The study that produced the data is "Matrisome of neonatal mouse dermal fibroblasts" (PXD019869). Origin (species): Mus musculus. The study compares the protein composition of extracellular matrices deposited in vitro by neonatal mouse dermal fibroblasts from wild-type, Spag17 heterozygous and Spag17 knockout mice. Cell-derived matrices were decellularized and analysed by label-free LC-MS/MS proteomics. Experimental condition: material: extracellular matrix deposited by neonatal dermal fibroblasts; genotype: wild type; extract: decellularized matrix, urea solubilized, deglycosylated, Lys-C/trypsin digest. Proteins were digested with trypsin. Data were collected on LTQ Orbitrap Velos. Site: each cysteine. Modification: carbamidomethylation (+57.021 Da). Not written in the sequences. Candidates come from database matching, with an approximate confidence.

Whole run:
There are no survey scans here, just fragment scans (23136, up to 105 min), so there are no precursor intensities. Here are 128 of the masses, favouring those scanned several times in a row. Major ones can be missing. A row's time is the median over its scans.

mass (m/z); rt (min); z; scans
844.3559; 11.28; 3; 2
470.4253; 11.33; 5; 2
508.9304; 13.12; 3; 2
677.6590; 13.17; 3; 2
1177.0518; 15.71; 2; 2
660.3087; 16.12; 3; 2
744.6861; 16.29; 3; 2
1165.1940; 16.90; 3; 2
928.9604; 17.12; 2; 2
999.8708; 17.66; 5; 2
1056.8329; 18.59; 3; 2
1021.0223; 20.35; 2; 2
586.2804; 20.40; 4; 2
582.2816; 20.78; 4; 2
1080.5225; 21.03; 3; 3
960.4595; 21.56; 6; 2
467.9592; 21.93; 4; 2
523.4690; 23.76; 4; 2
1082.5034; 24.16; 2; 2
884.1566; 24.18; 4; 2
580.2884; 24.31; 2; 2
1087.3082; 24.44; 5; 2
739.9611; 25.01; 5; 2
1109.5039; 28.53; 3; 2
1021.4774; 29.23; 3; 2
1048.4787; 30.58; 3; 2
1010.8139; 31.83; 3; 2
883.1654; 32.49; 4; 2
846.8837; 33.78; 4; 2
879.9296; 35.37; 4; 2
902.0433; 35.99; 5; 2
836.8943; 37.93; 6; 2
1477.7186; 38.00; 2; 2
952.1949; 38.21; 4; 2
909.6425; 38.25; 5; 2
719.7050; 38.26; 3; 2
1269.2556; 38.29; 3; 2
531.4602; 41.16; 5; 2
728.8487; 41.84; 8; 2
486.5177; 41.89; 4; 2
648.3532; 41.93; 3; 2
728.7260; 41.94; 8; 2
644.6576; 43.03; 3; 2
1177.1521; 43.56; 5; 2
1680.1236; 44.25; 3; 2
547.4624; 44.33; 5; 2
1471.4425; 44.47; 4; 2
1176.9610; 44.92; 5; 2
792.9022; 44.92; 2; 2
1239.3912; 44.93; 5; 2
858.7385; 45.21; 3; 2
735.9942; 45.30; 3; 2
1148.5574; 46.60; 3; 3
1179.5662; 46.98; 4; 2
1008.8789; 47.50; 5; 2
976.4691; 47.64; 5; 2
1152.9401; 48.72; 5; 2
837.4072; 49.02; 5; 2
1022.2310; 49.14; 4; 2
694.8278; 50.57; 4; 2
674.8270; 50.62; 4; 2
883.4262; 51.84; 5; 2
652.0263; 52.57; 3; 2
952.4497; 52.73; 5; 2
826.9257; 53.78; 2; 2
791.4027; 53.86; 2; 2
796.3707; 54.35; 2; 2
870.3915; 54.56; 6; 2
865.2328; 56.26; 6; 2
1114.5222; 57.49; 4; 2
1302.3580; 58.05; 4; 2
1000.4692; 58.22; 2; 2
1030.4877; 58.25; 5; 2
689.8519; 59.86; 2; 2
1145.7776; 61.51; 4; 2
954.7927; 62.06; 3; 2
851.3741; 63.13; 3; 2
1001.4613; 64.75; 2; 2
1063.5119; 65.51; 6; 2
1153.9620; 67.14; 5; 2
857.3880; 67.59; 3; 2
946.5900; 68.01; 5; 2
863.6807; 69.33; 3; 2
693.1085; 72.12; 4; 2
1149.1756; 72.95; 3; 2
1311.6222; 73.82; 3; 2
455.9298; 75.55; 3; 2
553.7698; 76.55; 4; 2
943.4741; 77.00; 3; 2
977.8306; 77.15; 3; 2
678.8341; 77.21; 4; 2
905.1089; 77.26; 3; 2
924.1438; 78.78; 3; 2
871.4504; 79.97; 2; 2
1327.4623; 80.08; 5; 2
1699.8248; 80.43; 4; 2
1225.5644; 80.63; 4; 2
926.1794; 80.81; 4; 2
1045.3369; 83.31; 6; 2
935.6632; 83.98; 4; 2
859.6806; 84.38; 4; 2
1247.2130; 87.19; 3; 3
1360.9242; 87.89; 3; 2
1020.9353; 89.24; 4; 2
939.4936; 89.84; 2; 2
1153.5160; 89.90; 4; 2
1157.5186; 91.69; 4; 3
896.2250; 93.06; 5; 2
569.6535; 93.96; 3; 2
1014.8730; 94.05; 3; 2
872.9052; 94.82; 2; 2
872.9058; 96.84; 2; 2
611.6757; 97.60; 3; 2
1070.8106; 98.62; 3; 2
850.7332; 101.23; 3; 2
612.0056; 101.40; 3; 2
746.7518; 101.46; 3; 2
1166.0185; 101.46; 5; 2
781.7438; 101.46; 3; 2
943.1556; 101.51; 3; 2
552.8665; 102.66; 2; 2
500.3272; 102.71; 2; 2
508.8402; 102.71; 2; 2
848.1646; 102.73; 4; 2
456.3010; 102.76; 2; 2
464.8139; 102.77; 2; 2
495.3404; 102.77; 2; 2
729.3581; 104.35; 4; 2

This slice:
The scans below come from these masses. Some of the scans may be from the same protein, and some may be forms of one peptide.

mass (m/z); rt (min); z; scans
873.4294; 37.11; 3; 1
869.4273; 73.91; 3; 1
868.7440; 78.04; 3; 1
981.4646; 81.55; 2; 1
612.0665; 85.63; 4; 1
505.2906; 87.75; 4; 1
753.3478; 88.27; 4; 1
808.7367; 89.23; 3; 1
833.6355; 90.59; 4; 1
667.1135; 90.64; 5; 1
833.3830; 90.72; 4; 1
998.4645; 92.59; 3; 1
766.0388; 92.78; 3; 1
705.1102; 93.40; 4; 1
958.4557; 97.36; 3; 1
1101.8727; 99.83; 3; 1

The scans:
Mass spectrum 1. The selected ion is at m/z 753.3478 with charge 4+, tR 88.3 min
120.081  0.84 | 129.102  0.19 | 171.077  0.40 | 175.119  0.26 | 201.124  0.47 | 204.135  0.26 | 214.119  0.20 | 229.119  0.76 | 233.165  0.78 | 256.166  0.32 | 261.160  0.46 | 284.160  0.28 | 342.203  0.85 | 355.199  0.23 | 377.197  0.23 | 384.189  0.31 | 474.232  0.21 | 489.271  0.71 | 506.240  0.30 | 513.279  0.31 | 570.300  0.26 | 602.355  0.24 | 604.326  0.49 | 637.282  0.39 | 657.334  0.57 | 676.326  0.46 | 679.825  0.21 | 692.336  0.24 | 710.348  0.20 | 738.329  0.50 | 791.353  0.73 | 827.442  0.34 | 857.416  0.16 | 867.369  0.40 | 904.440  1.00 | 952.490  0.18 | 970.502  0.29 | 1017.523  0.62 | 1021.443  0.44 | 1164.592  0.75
Putative peptide: FLSNGHVTIPGQQDKDMFQETMEAMR
ID confidence: 0.90
Alternative assignments: none in contention
Matched peaks: 120.081 [imm F] | 175.119 [y1] | 233.165 [a2] | 261.160 [b2] | 377.197 [y3] | 506.240 [y4] | 637.282 [y5] | 738.329 [y6] | 867.369 [y7] | 952.490 [b9-NH3] | 1021.443 [y17^2]

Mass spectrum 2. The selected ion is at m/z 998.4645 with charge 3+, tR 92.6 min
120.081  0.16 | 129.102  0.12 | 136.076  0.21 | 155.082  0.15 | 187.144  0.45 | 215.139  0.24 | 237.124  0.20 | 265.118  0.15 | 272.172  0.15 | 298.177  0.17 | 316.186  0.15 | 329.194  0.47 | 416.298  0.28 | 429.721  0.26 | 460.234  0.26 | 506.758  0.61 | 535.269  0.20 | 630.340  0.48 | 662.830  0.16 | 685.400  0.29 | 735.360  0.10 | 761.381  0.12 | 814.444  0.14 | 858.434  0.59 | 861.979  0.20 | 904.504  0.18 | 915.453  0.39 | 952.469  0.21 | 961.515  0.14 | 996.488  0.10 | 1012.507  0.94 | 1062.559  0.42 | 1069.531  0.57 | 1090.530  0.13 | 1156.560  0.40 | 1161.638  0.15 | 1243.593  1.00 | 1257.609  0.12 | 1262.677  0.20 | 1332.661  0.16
Putative peptide: TLTYFN(deam)YDYTGDFQTVTFEGPDIRK selected as M+1
ID confidence: 0.55
Alternative assignments: TLTYFNYDYTGDFQ(deam)TVTFEGPDIRK selected as M+1 (0.15); TLTYFNYDYTGDFQTVTFEGPDIRK selected as M+2 (0.15)
Matched peaks for the first candidate: 120.081 [imm F] | 129.102 [y1-H2O] | 136.076 [imm Y] | 187.144 [a2] | 215.139 [b2] | 298.177 [b3-H2O] | 316.186 [b3] | 416.298 [y3] | 685.400 [y6] | 814.444 [y7] | 961.515 [y8] | 1062.559 [y9] | 1161.638 [y10] | 1262.677 [y11]

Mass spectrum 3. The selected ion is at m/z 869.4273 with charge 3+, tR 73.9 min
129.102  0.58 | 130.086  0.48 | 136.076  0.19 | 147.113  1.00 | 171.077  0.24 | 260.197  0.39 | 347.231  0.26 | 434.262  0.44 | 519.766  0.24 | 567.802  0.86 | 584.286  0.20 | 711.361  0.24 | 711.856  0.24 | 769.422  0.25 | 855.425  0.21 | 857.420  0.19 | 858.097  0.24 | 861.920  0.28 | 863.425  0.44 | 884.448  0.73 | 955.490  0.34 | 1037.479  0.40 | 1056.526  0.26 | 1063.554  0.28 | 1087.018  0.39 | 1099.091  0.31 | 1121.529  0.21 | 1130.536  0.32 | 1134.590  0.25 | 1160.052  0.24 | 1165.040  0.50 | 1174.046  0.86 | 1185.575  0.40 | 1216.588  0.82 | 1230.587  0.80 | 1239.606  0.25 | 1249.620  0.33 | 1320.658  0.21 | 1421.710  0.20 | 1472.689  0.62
Putative peptide: LQRELEDATETADAMNREVSSLK
ID confidence: 0.99
Alternative assignments: none in contention
Matched peaks: 129.102 [y1-H2O] | 130.086 [y1-NH3] | 147.113 [y1] | 260.197 [y2] | 347.231 [y3] | 434.262 [y4] | 519.766 [b9-H2O^2] | 567.802 [y10^2] | 584.286 [b10-H2O^2] | 711.361 [y13^2] | 769.422 [b6] | 861.920 [y16^2] | 863.425 [p-H2O^3] | 884.448 [b7] | 955.490 [b8] | 1037.479 [b18^2] | 1056.526 [b9] | 1063.554 [y9] | 1087.018 [b19^2] | 1121.529 [b20-H2O^2] | 1130.536 [b20^2] | 1134.590 [y10] | 1165.040 [b21-H2O^2] | 1174.046 [b21^2] | 1185.575 [b10] | 1230.587 [b22^2] | 1249.620 [y11] | 1320.658 [y12] | 1421.710 [y13] | 1472.689 [b13]

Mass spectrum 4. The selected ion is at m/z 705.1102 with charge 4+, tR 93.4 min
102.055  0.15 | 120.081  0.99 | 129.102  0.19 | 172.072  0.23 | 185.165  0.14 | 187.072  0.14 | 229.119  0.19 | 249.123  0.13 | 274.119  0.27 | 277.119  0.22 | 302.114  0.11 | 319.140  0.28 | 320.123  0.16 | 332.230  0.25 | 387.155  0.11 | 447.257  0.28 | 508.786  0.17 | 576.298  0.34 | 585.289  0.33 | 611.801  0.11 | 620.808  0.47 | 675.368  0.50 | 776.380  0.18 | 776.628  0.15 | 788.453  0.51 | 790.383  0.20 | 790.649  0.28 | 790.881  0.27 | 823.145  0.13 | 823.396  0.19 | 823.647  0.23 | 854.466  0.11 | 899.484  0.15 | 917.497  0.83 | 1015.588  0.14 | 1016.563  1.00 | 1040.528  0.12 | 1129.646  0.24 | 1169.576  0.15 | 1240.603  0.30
Putative peptide: NGFEPASLKEEVGEEAIVELVEN(deam)GKK selected as M+1
ID confidence: 0.75
Alternative assignments: N(deam)GFEPASLKEEVGEEAIVELVEN(deam)GKK (0.05); other (0.20)
Matched peaks for the first candidate: 102.055 [imm E] | 120.081 [imm F] | 129.102 [y1-H2O] | 172.072 [b2] | 187.072 [internal GE] | 229.119 [internal EV] | 249.123 [internal FE-CO] | 277.119 [internal FE] | 302.114 [b3-NH3] | 319.140 [b3] | 332.230 [y3] | 387.155 [internal GEEA] | 447.257 [y4] | 508.786 [y9^2] | 576.298 [y5] | 675.368 [y6] | 788.453 [y7] | 899.484 [y8-H2O] | 917.497 [y8] | 1016.563 [y9] | 1129.646 [y10]

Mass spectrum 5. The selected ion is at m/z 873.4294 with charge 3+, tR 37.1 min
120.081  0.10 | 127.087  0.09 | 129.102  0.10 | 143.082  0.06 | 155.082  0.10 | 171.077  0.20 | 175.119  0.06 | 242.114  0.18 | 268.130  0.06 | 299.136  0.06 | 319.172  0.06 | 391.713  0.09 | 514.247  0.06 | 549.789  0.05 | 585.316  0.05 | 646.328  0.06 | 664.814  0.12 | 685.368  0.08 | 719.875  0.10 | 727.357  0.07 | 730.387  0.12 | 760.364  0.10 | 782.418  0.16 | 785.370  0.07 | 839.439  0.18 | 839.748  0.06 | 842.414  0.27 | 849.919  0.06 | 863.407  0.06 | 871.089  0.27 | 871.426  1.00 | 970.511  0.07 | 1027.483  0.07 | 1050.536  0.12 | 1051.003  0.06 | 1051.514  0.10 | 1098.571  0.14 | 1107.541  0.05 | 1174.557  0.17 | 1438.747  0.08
Putative peptide: DYALLGPEHPAGAGAAEPQGWIHFI selected as M+1
ID confidence: 0.35
Alternative assignments: HSRTFLVEAGVGELWAEMQEGDR selected as M+1 (0.10); DYALLGPEHPAGAGAAEPQ(deam)GWIHFI (0.10); other (0.45)
Matched peaks for the first candidate: 120.081 [imm F] | 727.357 [y14^2] | 730.387 [b7] | 871.426 [y17-NH3^2]

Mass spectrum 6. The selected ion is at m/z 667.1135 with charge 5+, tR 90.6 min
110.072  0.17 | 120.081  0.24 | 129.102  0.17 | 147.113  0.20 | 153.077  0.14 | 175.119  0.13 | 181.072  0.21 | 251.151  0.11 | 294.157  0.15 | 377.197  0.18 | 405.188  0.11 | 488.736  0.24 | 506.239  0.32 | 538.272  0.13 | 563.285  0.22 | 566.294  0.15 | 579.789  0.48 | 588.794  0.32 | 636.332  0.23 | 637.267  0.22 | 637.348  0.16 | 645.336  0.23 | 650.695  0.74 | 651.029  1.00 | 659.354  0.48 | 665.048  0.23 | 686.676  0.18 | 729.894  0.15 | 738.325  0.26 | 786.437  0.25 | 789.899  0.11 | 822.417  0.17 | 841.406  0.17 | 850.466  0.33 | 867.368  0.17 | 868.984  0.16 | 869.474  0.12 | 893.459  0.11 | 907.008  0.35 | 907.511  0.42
Putative peptide: YRFLSN(deam)GHVTIPGQQDKDMFQETMEAMR selected as M+1
ID confidence: 0.85
Alternative assignments: other (0.15)
Matched peaks: 110.072 [imm H] | 120.081 [imm F] | 175.119 [y1] | 294.157 [internal GHV] | 377.197 [y3] | 488.736 [b8^2] | 506.239 [y4] | 538.272 [b9^2] | 579.789 [b10-H2O^2] | 588.794 [b10^2] | 636.332 [b11-H2O^2] | 645.336 [b11^2] | 686.676 [b18^3] | 738.325 [y6] | 867.368 [y7]

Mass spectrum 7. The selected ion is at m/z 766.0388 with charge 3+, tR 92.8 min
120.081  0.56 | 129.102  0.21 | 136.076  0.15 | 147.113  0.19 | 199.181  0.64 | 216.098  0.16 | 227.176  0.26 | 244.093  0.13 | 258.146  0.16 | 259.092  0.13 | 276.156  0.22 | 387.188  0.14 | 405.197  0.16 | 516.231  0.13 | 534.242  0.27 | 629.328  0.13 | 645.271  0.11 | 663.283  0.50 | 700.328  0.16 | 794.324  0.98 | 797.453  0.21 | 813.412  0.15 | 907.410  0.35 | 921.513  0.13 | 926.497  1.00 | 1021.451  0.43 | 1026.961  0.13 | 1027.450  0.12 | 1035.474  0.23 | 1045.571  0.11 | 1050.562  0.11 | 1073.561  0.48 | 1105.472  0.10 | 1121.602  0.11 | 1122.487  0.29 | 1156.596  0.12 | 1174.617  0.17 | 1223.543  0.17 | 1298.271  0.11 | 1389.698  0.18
Putative peptide: LLEDRVAEFTTNLMEEEEK
ID confidence: 0.99
Alternative assignments: none in contention
Matched peaks: 120.081 [imm F] | 129.102 [y1-H2O] | 147.113 [y1] | 199.181 [a2] | 216.098 [internal TN] | 227.176 [b2] | 258.146 [y2-H2O] | 259.092 [internal EE] | 276.156 [y2] | 387.188 [y3-H2O] | 405.197 [y3] | 516.231 [y4-H2O] | 534.242 [y4] | 629.328 [b11-H2O^2] | 645.271 [y5-H2O] | 663.283 [y5] | 794.324 [y6] | 797.453 [b7] | 907.410 [y7] | 926.497 [b8] | 1021.451 [y8] | 1026.961 [y17-NH3^2] | 1035.474 [y17^2] | 1045.571 [a9] | 1073.561 [b9] | 1105.472 [y9-NH3] | 1122.487 [y9] | 1156.596 [b10-H2O] | 1174.617 [b10] | 1223.543 [y10] | 1389.698 [b12]

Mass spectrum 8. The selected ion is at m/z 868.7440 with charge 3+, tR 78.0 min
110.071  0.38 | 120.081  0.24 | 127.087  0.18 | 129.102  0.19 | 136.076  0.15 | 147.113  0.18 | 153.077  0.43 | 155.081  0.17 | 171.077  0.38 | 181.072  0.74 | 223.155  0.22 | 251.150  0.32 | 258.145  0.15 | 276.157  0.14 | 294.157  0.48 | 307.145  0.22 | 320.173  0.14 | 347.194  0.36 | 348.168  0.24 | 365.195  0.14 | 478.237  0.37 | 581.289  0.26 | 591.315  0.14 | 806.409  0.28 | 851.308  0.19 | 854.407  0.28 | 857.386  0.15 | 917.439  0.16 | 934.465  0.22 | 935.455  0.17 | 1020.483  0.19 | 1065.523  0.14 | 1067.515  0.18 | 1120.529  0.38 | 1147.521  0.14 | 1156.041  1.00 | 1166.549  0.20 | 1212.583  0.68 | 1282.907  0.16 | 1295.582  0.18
Putative peptide: (carb)-HLAAENRLTEMETMQSQLMAEK
ID confidence: 0.80
Alternative assignments: other (0.20)
Matched peaks: 110.071 [imm H] | 129.102 [y1-H2O] | 147.113 [y1] | 153.077 [a1] | 181.072 [b1] | 258.145 [y2-H2O] | 276.157 [y2] | 294.157 [b2] | 347.194 [y3] | 365.195 [b3] | 478.237 [y4] | 581.289 [b10-NH3^2] | 591.315 [y5] | 806.409 [y7] | 917.439 [y8-NH3] | 934.465 [y8] | 1020.483 [y17^2] | 1065.523 [y9] | 1120.529 [y19^2] | 1147.521 [y20-NH3^2] | 1156.041 [y20^2] | 1166.549 [y10] | 1212.583 [y21^2] | 1295.582 [y11]

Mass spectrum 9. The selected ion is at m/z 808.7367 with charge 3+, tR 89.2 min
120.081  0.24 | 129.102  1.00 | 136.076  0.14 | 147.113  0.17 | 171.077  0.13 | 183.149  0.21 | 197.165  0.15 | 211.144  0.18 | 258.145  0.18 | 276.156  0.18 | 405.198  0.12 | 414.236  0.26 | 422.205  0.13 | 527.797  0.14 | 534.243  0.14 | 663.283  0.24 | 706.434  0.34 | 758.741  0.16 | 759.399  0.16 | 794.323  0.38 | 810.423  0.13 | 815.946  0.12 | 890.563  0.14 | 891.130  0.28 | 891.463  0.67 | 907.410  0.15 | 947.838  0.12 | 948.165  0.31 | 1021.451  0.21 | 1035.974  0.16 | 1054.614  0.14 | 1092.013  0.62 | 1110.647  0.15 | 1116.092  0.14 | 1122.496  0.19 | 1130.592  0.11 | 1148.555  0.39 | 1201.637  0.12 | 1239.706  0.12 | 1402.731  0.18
Against scan 7, the neutral mass is about 128.09 Da heavier. Recurring here: scan 7's y2, y3, y4, y5, y6, y7, y8 and y9.
Putative peptide: KLLEDRVAEFTTNLMEEEEK
ID confidence: 0.99
Alternative assignments: none in contention
Matched peaks: 120.081 [imm F] | 129.102 [y1-H2O] | 147.113 [y1] | 258.145 [y2-H2O] | 276.156 [y2] | 405.198 [y3] | 527.797 [b9^2] | 534.243 [y4] | 663.283 [y5] | 759.399 [b13^2] | 794.323 [y6] | 815.946 [b14^2] | 907.410 [y7] | 1021.451 [y8] | 1092.013 [y18^2] | 1122.496 [y9] | 1148.555 [y19^2]

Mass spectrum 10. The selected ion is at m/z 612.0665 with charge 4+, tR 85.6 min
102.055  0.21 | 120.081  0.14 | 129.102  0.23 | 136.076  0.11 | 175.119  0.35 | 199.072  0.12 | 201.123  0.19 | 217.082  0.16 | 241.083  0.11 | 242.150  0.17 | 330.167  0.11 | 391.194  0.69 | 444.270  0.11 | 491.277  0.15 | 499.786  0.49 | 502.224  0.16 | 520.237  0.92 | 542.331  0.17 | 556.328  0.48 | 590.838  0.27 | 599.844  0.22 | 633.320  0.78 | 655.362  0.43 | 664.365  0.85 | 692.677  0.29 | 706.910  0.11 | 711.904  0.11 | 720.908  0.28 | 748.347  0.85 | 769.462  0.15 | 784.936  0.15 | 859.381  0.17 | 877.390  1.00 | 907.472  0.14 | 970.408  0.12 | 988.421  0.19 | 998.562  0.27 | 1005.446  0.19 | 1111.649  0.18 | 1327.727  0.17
Putative peptide: KIRELETQISELQEDLESER
ID confidence: 0.99
Alternative assignments: none in contention
Matched peaks: 102.055 [imm E] | 175.119 [y1] | 199.072 [internal SE-H2O] | 201.123 [internal IS] | 217.082 [internal SE] | 242.150 [internal QI] | 330.167 [internal ISE] | 391.194 [y3] | 491.277 [b8-NH3^2] | 499.786 [b8^2] | 502.224 [y4-H2O] | 520.237 [y4] | 556.328 [b9^2] | 590.838 [b10-H2O^2] | 599.844 [b10^2] | 633.320 [y5] | 655.362 [b11-H2O^2] | 664.365 [b11^2] | 711.904 [b12-H2O^2] | 720.908 [b12^2] | 748.347 [y6] | 769.462 [b6] | 784.936 [b13^2] | 859.381 [y7-H2O] | 877.390 [y7] | 988.421 [y8-NH3] | 998.562 [b8] | 1005.446 [y8] | 1111.649 [b9] | 1327.727 [b11]

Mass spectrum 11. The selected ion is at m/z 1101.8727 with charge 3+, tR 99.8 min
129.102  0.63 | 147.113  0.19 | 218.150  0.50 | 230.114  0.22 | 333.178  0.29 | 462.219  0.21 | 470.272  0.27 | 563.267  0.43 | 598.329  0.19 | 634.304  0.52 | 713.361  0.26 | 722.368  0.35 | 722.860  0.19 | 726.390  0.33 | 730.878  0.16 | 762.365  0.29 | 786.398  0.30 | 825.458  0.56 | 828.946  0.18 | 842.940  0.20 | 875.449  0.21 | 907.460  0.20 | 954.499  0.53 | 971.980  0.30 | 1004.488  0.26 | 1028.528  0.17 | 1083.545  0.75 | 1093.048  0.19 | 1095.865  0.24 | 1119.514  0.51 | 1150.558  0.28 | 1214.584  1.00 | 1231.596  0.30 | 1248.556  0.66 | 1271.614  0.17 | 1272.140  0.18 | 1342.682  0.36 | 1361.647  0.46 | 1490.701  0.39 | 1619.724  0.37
Putative peptide: RALEQQVEEMKTQLEELEDELQATEDAK
ID confidence: 0.99
Alternative assignments: none in contention
Matched peaks: 129.102 [y1-H2O] | 147.113 [y1] | 218.150 [y2] | 230.114 [internal TQ] | 333.178 [y3] | 462.219 [y4] | 470.272 [b4] | 563.267 [y5] | 598.329 [b5] | 634.304 [y6] | 713.361 [b12-H2O^2] | 722.368 [b12^2] | 726.390 [b6] | 762.365 [y7] | 786.398 [b13^2] | 825.458 [b7] | 842.940 [b14^2] | 875.449 [y8] | 907.460 [b15^2] | 954.499 [b8] | 971.980 [b16^2] | 1004.488 [y9] | 1028.528 [b17^2] | 1083.545 [b9] | 1093.048 [b18^2] | 1095.865 [p-H2O^3] | 1119.514 [y10] | 1150.558 [b19^2] | 1214.584 [b10] | 1248.556 [y11] | 1271.614 [b21^2] | 1342.682 [b11] | 1361.647 [y12] | 1490.701 [y13] | 1619.724 [y14]

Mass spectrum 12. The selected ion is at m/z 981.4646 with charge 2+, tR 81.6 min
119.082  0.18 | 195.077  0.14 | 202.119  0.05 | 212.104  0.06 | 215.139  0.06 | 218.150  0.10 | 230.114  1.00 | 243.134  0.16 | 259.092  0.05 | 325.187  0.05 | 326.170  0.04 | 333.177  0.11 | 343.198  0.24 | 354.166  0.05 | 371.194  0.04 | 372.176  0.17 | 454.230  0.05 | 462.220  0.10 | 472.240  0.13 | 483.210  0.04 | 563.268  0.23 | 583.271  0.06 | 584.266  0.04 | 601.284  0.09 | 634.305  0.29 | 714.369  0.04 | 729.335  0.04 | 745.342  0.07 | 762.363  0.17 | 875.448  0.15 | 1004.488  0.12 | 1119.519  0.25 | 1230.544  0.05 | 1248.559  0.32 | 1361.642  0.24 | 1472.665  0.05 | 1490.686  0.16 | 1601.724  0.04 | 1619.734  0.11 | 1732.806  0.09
Relative to scan 11, this peptide measures about 1341.68 Da lighter. Recurring here: that scan's y7, y8, y9, y10, y11, y12, y13 and y14.
Putative peptide: TQLEELEDELQATEDAK
ID confidence: 0.99
Alternative assignments: none in contention
Matched peaks: 202.119 [a2] | 212.104 [b2-H2O] | 215.139 [internal LE-CO] | 218.150 [y2] | 230.114 [b2] | 243.134 [internal LE] | 259.092 [internal EE] | 325.187 [b3-H2O] | 326.170 [b3-NH3] | 333.177 [y3] | 343.198 [b3] | 354.166 [internal LEE-H2O] | 371.194 [internal QLE] | 372.176 [internal LEE] | 454.230 [b4-H2O] | 462.220 [y4] | 472.240 [b4] | 563.268 [y5] | 583.271 [b5-H2O] | 601.284 [b5] | 634.305 [y6] | 714.369 [b6] | 745.342 [y7-NH3] | 762.363 [y7] | 875.448 [y8] | 1004.488 [y9] | 1119.519 [y10] | 1230.544 [y11-H2O] | 1248.559 [y11] | 1361.642 [y12] | 1472.665 [y13-H2O] | 1490.686 [y13] | 1601.724 [y14-H2O] | 1619.734 [y14] | 1732.806 [y15]

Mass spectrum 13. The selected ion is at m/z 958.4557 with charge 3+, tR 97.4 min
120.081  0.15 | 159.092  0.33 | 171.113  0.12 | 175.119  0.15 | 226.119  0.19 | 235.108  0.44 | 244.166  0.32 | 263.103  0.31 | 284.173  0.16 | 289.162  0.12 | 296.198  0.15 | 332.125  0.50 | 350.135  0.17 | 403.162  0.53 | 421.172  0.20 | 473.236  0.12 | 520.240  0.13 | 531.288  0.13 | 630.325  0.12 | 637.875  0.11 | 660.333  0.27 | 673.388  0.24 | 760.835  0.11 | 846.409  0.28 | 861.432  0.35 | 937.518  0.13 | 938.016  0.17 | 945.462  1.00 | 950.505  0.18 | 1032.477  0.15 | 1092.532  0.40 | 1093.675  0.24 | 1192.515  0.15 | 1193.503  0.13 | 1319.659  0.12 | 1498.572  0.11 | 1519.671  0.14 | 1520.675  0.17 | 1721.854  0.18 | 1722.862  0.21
Putative peptide: DFSAVEGVSMEPGTFNLFPCYQIHK
ID confidence: 0.90
Alternative assignments: none in contention
Matched peaks: 120.081 [imm F] | 171.113 [internal AV] | 235.108 [a2] | 263.103 [b2] | 284.173 [y2] | 332.125 [b3-H2O] | 350.135 [b3] | 403.162 [b4-H2O] | 421.172 [b4] | 473.236 [y7^2] | 520.240 [b5] | 630.325 [internal PGTFNL] | 660.333 [y10^2] | 861.432 [y14^2] | 945.462 [y7] | 1092.532 [y8] | 1319.659 [y10] | 1721.854 [y14] | 1722.862 [y14 isotope]
Likely interfering peptide: EGSDRQWNYACMPTPQSLGEPTECWWEEINR (4+, m/z 957.41): 175.119 [y1] | 289.162 [y2] | 531.288 [y4] | 846.409 [y6] | 1192.515 [y8] | 1519.671 [y11]

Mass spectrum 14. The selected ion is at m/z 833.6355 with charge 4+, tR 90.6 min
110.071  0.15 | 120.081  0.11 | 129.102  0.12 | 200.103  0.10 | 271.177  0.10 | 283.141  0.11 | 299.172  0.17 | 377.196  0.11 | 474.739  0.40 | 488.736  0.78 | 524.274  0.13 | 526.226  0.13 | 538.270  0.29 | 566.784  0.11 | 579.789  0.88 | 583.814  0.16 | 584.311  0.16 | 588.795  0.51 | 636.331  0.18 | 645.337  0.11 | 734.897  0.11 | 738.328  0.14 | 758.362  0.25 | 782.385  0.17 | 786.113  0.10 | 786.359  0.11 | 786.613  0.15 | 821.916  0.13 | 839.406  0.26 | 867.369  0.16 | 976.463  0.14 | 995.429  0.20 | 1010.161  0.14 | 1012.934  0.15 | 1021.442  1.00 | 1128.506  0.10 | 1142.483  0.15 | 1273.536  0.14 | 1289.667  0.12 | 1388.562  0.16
Putative peptide: YRFLSN(deam)GHVTIPGQQDKDMFQETMEAMR selected as M+1
ID confidence: 0.90
Alternative assignments: none in contention
Matched peaks: 110.071 [imm H] | 120.081 [imm F] | 283.141 [internal PGQ] | 377.196 [y3] | 488.736 [b8^2] | 526.226 [internal PGQQD] | 538.270 [b9^2] | 579.789 [b10-H2O^2] | 588.795 [b10^2] | 636.331 [b11-H2O^2] | 645.337 [b11^2] | 738.328 [y6] | 782.385 [b6] | 839.406 [b7] | 867.369 [y7] | 976.463 [b8] | 995.429 [y8] | 1012.934 [y17-NH3^2] | 1021.442 [y17^2] | 1128.506 [y19^2] | 1273.536 [y10] | 1289.667 [b11] | 1388.562 [y11]

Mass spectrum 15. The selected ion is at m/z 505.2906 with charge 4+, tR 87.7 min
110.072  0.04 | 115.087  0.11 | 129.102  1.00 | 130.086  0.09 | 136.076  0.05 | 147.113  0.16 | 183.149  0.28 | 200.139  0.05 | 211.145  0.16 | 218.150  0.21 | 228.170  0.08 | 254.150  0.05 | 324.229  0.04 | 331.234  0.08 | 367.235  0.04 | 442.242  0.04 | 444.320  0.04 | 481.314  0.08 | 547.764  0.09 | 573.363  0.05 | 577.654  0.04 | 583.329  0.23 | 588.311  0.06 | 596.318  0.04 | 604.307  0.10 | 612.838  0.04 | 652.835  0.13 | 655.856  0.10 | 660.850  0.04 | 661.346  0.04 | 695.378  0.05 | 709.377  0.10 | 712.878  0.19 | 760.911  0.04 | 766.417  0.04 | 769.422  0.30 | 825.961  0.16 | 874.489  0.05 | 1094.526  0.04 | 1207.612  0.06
Putative peptide: (carb)-VKPLLNSIRHEDELLAK
ID confidence: 0.85
Alternative assignments: other (0.15)
Matched peaks: 110.072 [imm H] | 115.087 [a1] | 129.102 [y1-H2O] | 130.086 [y1-NH3] | 147.113 [y1] | 183.149 [internal PL-CO] | 200.139 [y2-H2O] | 211.145 [internal PL] | 218.150 [y2] | 254.150 [b2-NH3] | 324.229 [internal PLL] | 331.234 [y3] | 444.320 [y4] | 481.314 [b4] | 573.363 [y5] | 583.329 [y15^3] | 655.856 [y11^2] | 712.878 [y12^2] | 760.911 [y13-NH3^2] | 769.422 [y13^2] | 825.961 [y14^2] | 874.489 [y15^2]

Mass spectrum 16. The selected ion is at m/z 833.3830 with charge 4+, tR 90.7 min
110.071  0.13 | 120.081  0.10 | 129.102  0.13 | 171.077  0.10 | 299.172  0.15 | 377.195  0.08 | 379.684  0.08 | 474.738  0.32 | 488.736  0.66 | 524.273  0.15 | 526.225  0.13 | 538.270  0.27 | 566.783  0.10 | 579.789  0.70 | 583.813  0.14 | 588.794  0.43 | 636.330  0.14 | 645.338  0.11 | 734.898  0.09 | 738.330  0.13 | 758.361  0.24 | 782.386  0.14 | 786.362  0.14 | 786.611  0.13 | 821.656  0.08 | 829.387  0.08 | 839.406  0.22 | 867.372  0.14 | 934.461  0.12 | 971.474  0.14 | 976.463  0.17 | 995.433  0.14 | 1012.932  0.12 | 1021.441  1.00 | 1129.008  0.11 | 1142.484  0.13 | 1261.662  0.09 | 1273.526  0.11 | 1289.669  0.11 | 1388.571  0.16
Against scan 1, this peptide measures about 320.14 Da heavier. Recurring here: scan 1's y3, y6, y7 and y17^2.
Putative peptide: YRFLSN(deam)GHVTIPGQQDKDMFQETMEAMR
ID confidence: 0.85
Alternative assignments: other (0.15)
Matched peaks: 110.071 [imm H] | 120.081 [imm F] | 377.195 [y3] | 488.736 [b8^2] | 526.225 [internal PGQQD] | 538.270 [b9^2] | 579.789 [b10-H2O^2] | 588.794 [b10^2] | 636.330 [b11-H2O^2] | 645.338 [b11^2] | 738.330 [y6] | 782.386 [b6] | 839.406 [b7] | 867.372 [y7] | 976.463 [b8] | 995.433 [y8] | 1012.932 [y17-NH3^2] | 1021.441 [y17^2] | 1142.484 [y9] | 1273.526 [y10] | 1289.669 [b11] | 1388.571 [y11]

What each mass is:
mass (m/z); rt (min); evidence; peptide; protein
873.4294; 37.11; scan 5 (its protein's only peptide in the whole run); DYALLGPEHPAGAGAAEPQGWIHFI selected as M+1 (only a guess); Ppp1r3e, if the peptide is right (rests on one peptide)
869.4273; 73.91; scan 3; LQRELEDATETADAMNREVSSLK; Myh9
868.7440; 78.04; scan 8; (carb)-HLAAENRLTEMETMQSQLMAEK (uncertain); Myh9, if the peptide is right
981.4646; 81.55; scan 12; TQLEELEDELQATEDAK; Myh9 (or a close relative)
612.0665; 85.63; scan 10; KIRELETQISELQEDLESER; Myh9
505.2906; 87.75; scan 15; (carb)-VKPLLNSIRHEDELLAK; Myh9
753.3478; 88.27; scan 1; FLSNGHVTIPGQQDKDMFQETMEAMR; Myh9
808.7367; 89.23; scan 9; KLLEDRVAEFTTNLMEEEEK; Myh9
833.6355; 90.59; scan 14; YRFLSN(deam)GHVTIPGQQDKDMFQETMEAMR selected as M+1; Myh9
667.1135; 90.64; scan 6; YRFLSN(deam)GHVTIPGQQDKDMFQETMEAMR selected as M+1; Myh9
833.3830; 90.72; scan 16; YRFLSN(deam)GHVTIPGQQDKDMFQETMEAMR; Myh9
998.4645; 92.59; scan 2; TLTYFN(deam)YDYTGDFQTVTFEGPDIRK selected as M+1 (uncertain); Col14a1
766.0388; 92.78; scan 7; LLEDRVAEFTTNLMEEEEK; Myh9
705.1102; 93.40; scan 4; NGFEPASLKEEVGEEAIVELVEN(deam)GKK selected as M+1 (uncertain); Myh9, if the peptide is right
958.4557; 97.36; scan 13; DFSAVEGVSMEPGTFNLFPCYQIHK; Col14a1
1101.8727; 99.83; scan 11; RALEQQVEEMKTQLEELEDELQATEDAK; Myh9

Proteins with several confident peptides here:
- Scans 1, 3, 6, 7, 9, 10, 11, 12, 14, 15 and 16: 9 peptides of Myosin-9 (Myh9, Q8VDD5). These scans cover residues 300-327, 834-850, 995-1014, 1105-1124, 1528-1555 and 1896-1918 of its 1960 residues. 1 of the peptides could also come from a close relative. Scans 4 and 8 may belong here too.
- Scans 2 and 13: 2 peptides of Collagen alpha-1(XIV) chain (Col14a1, Q80X19). These scans cover residues 1243-1267 and 1328-1352 of its 1797 residues.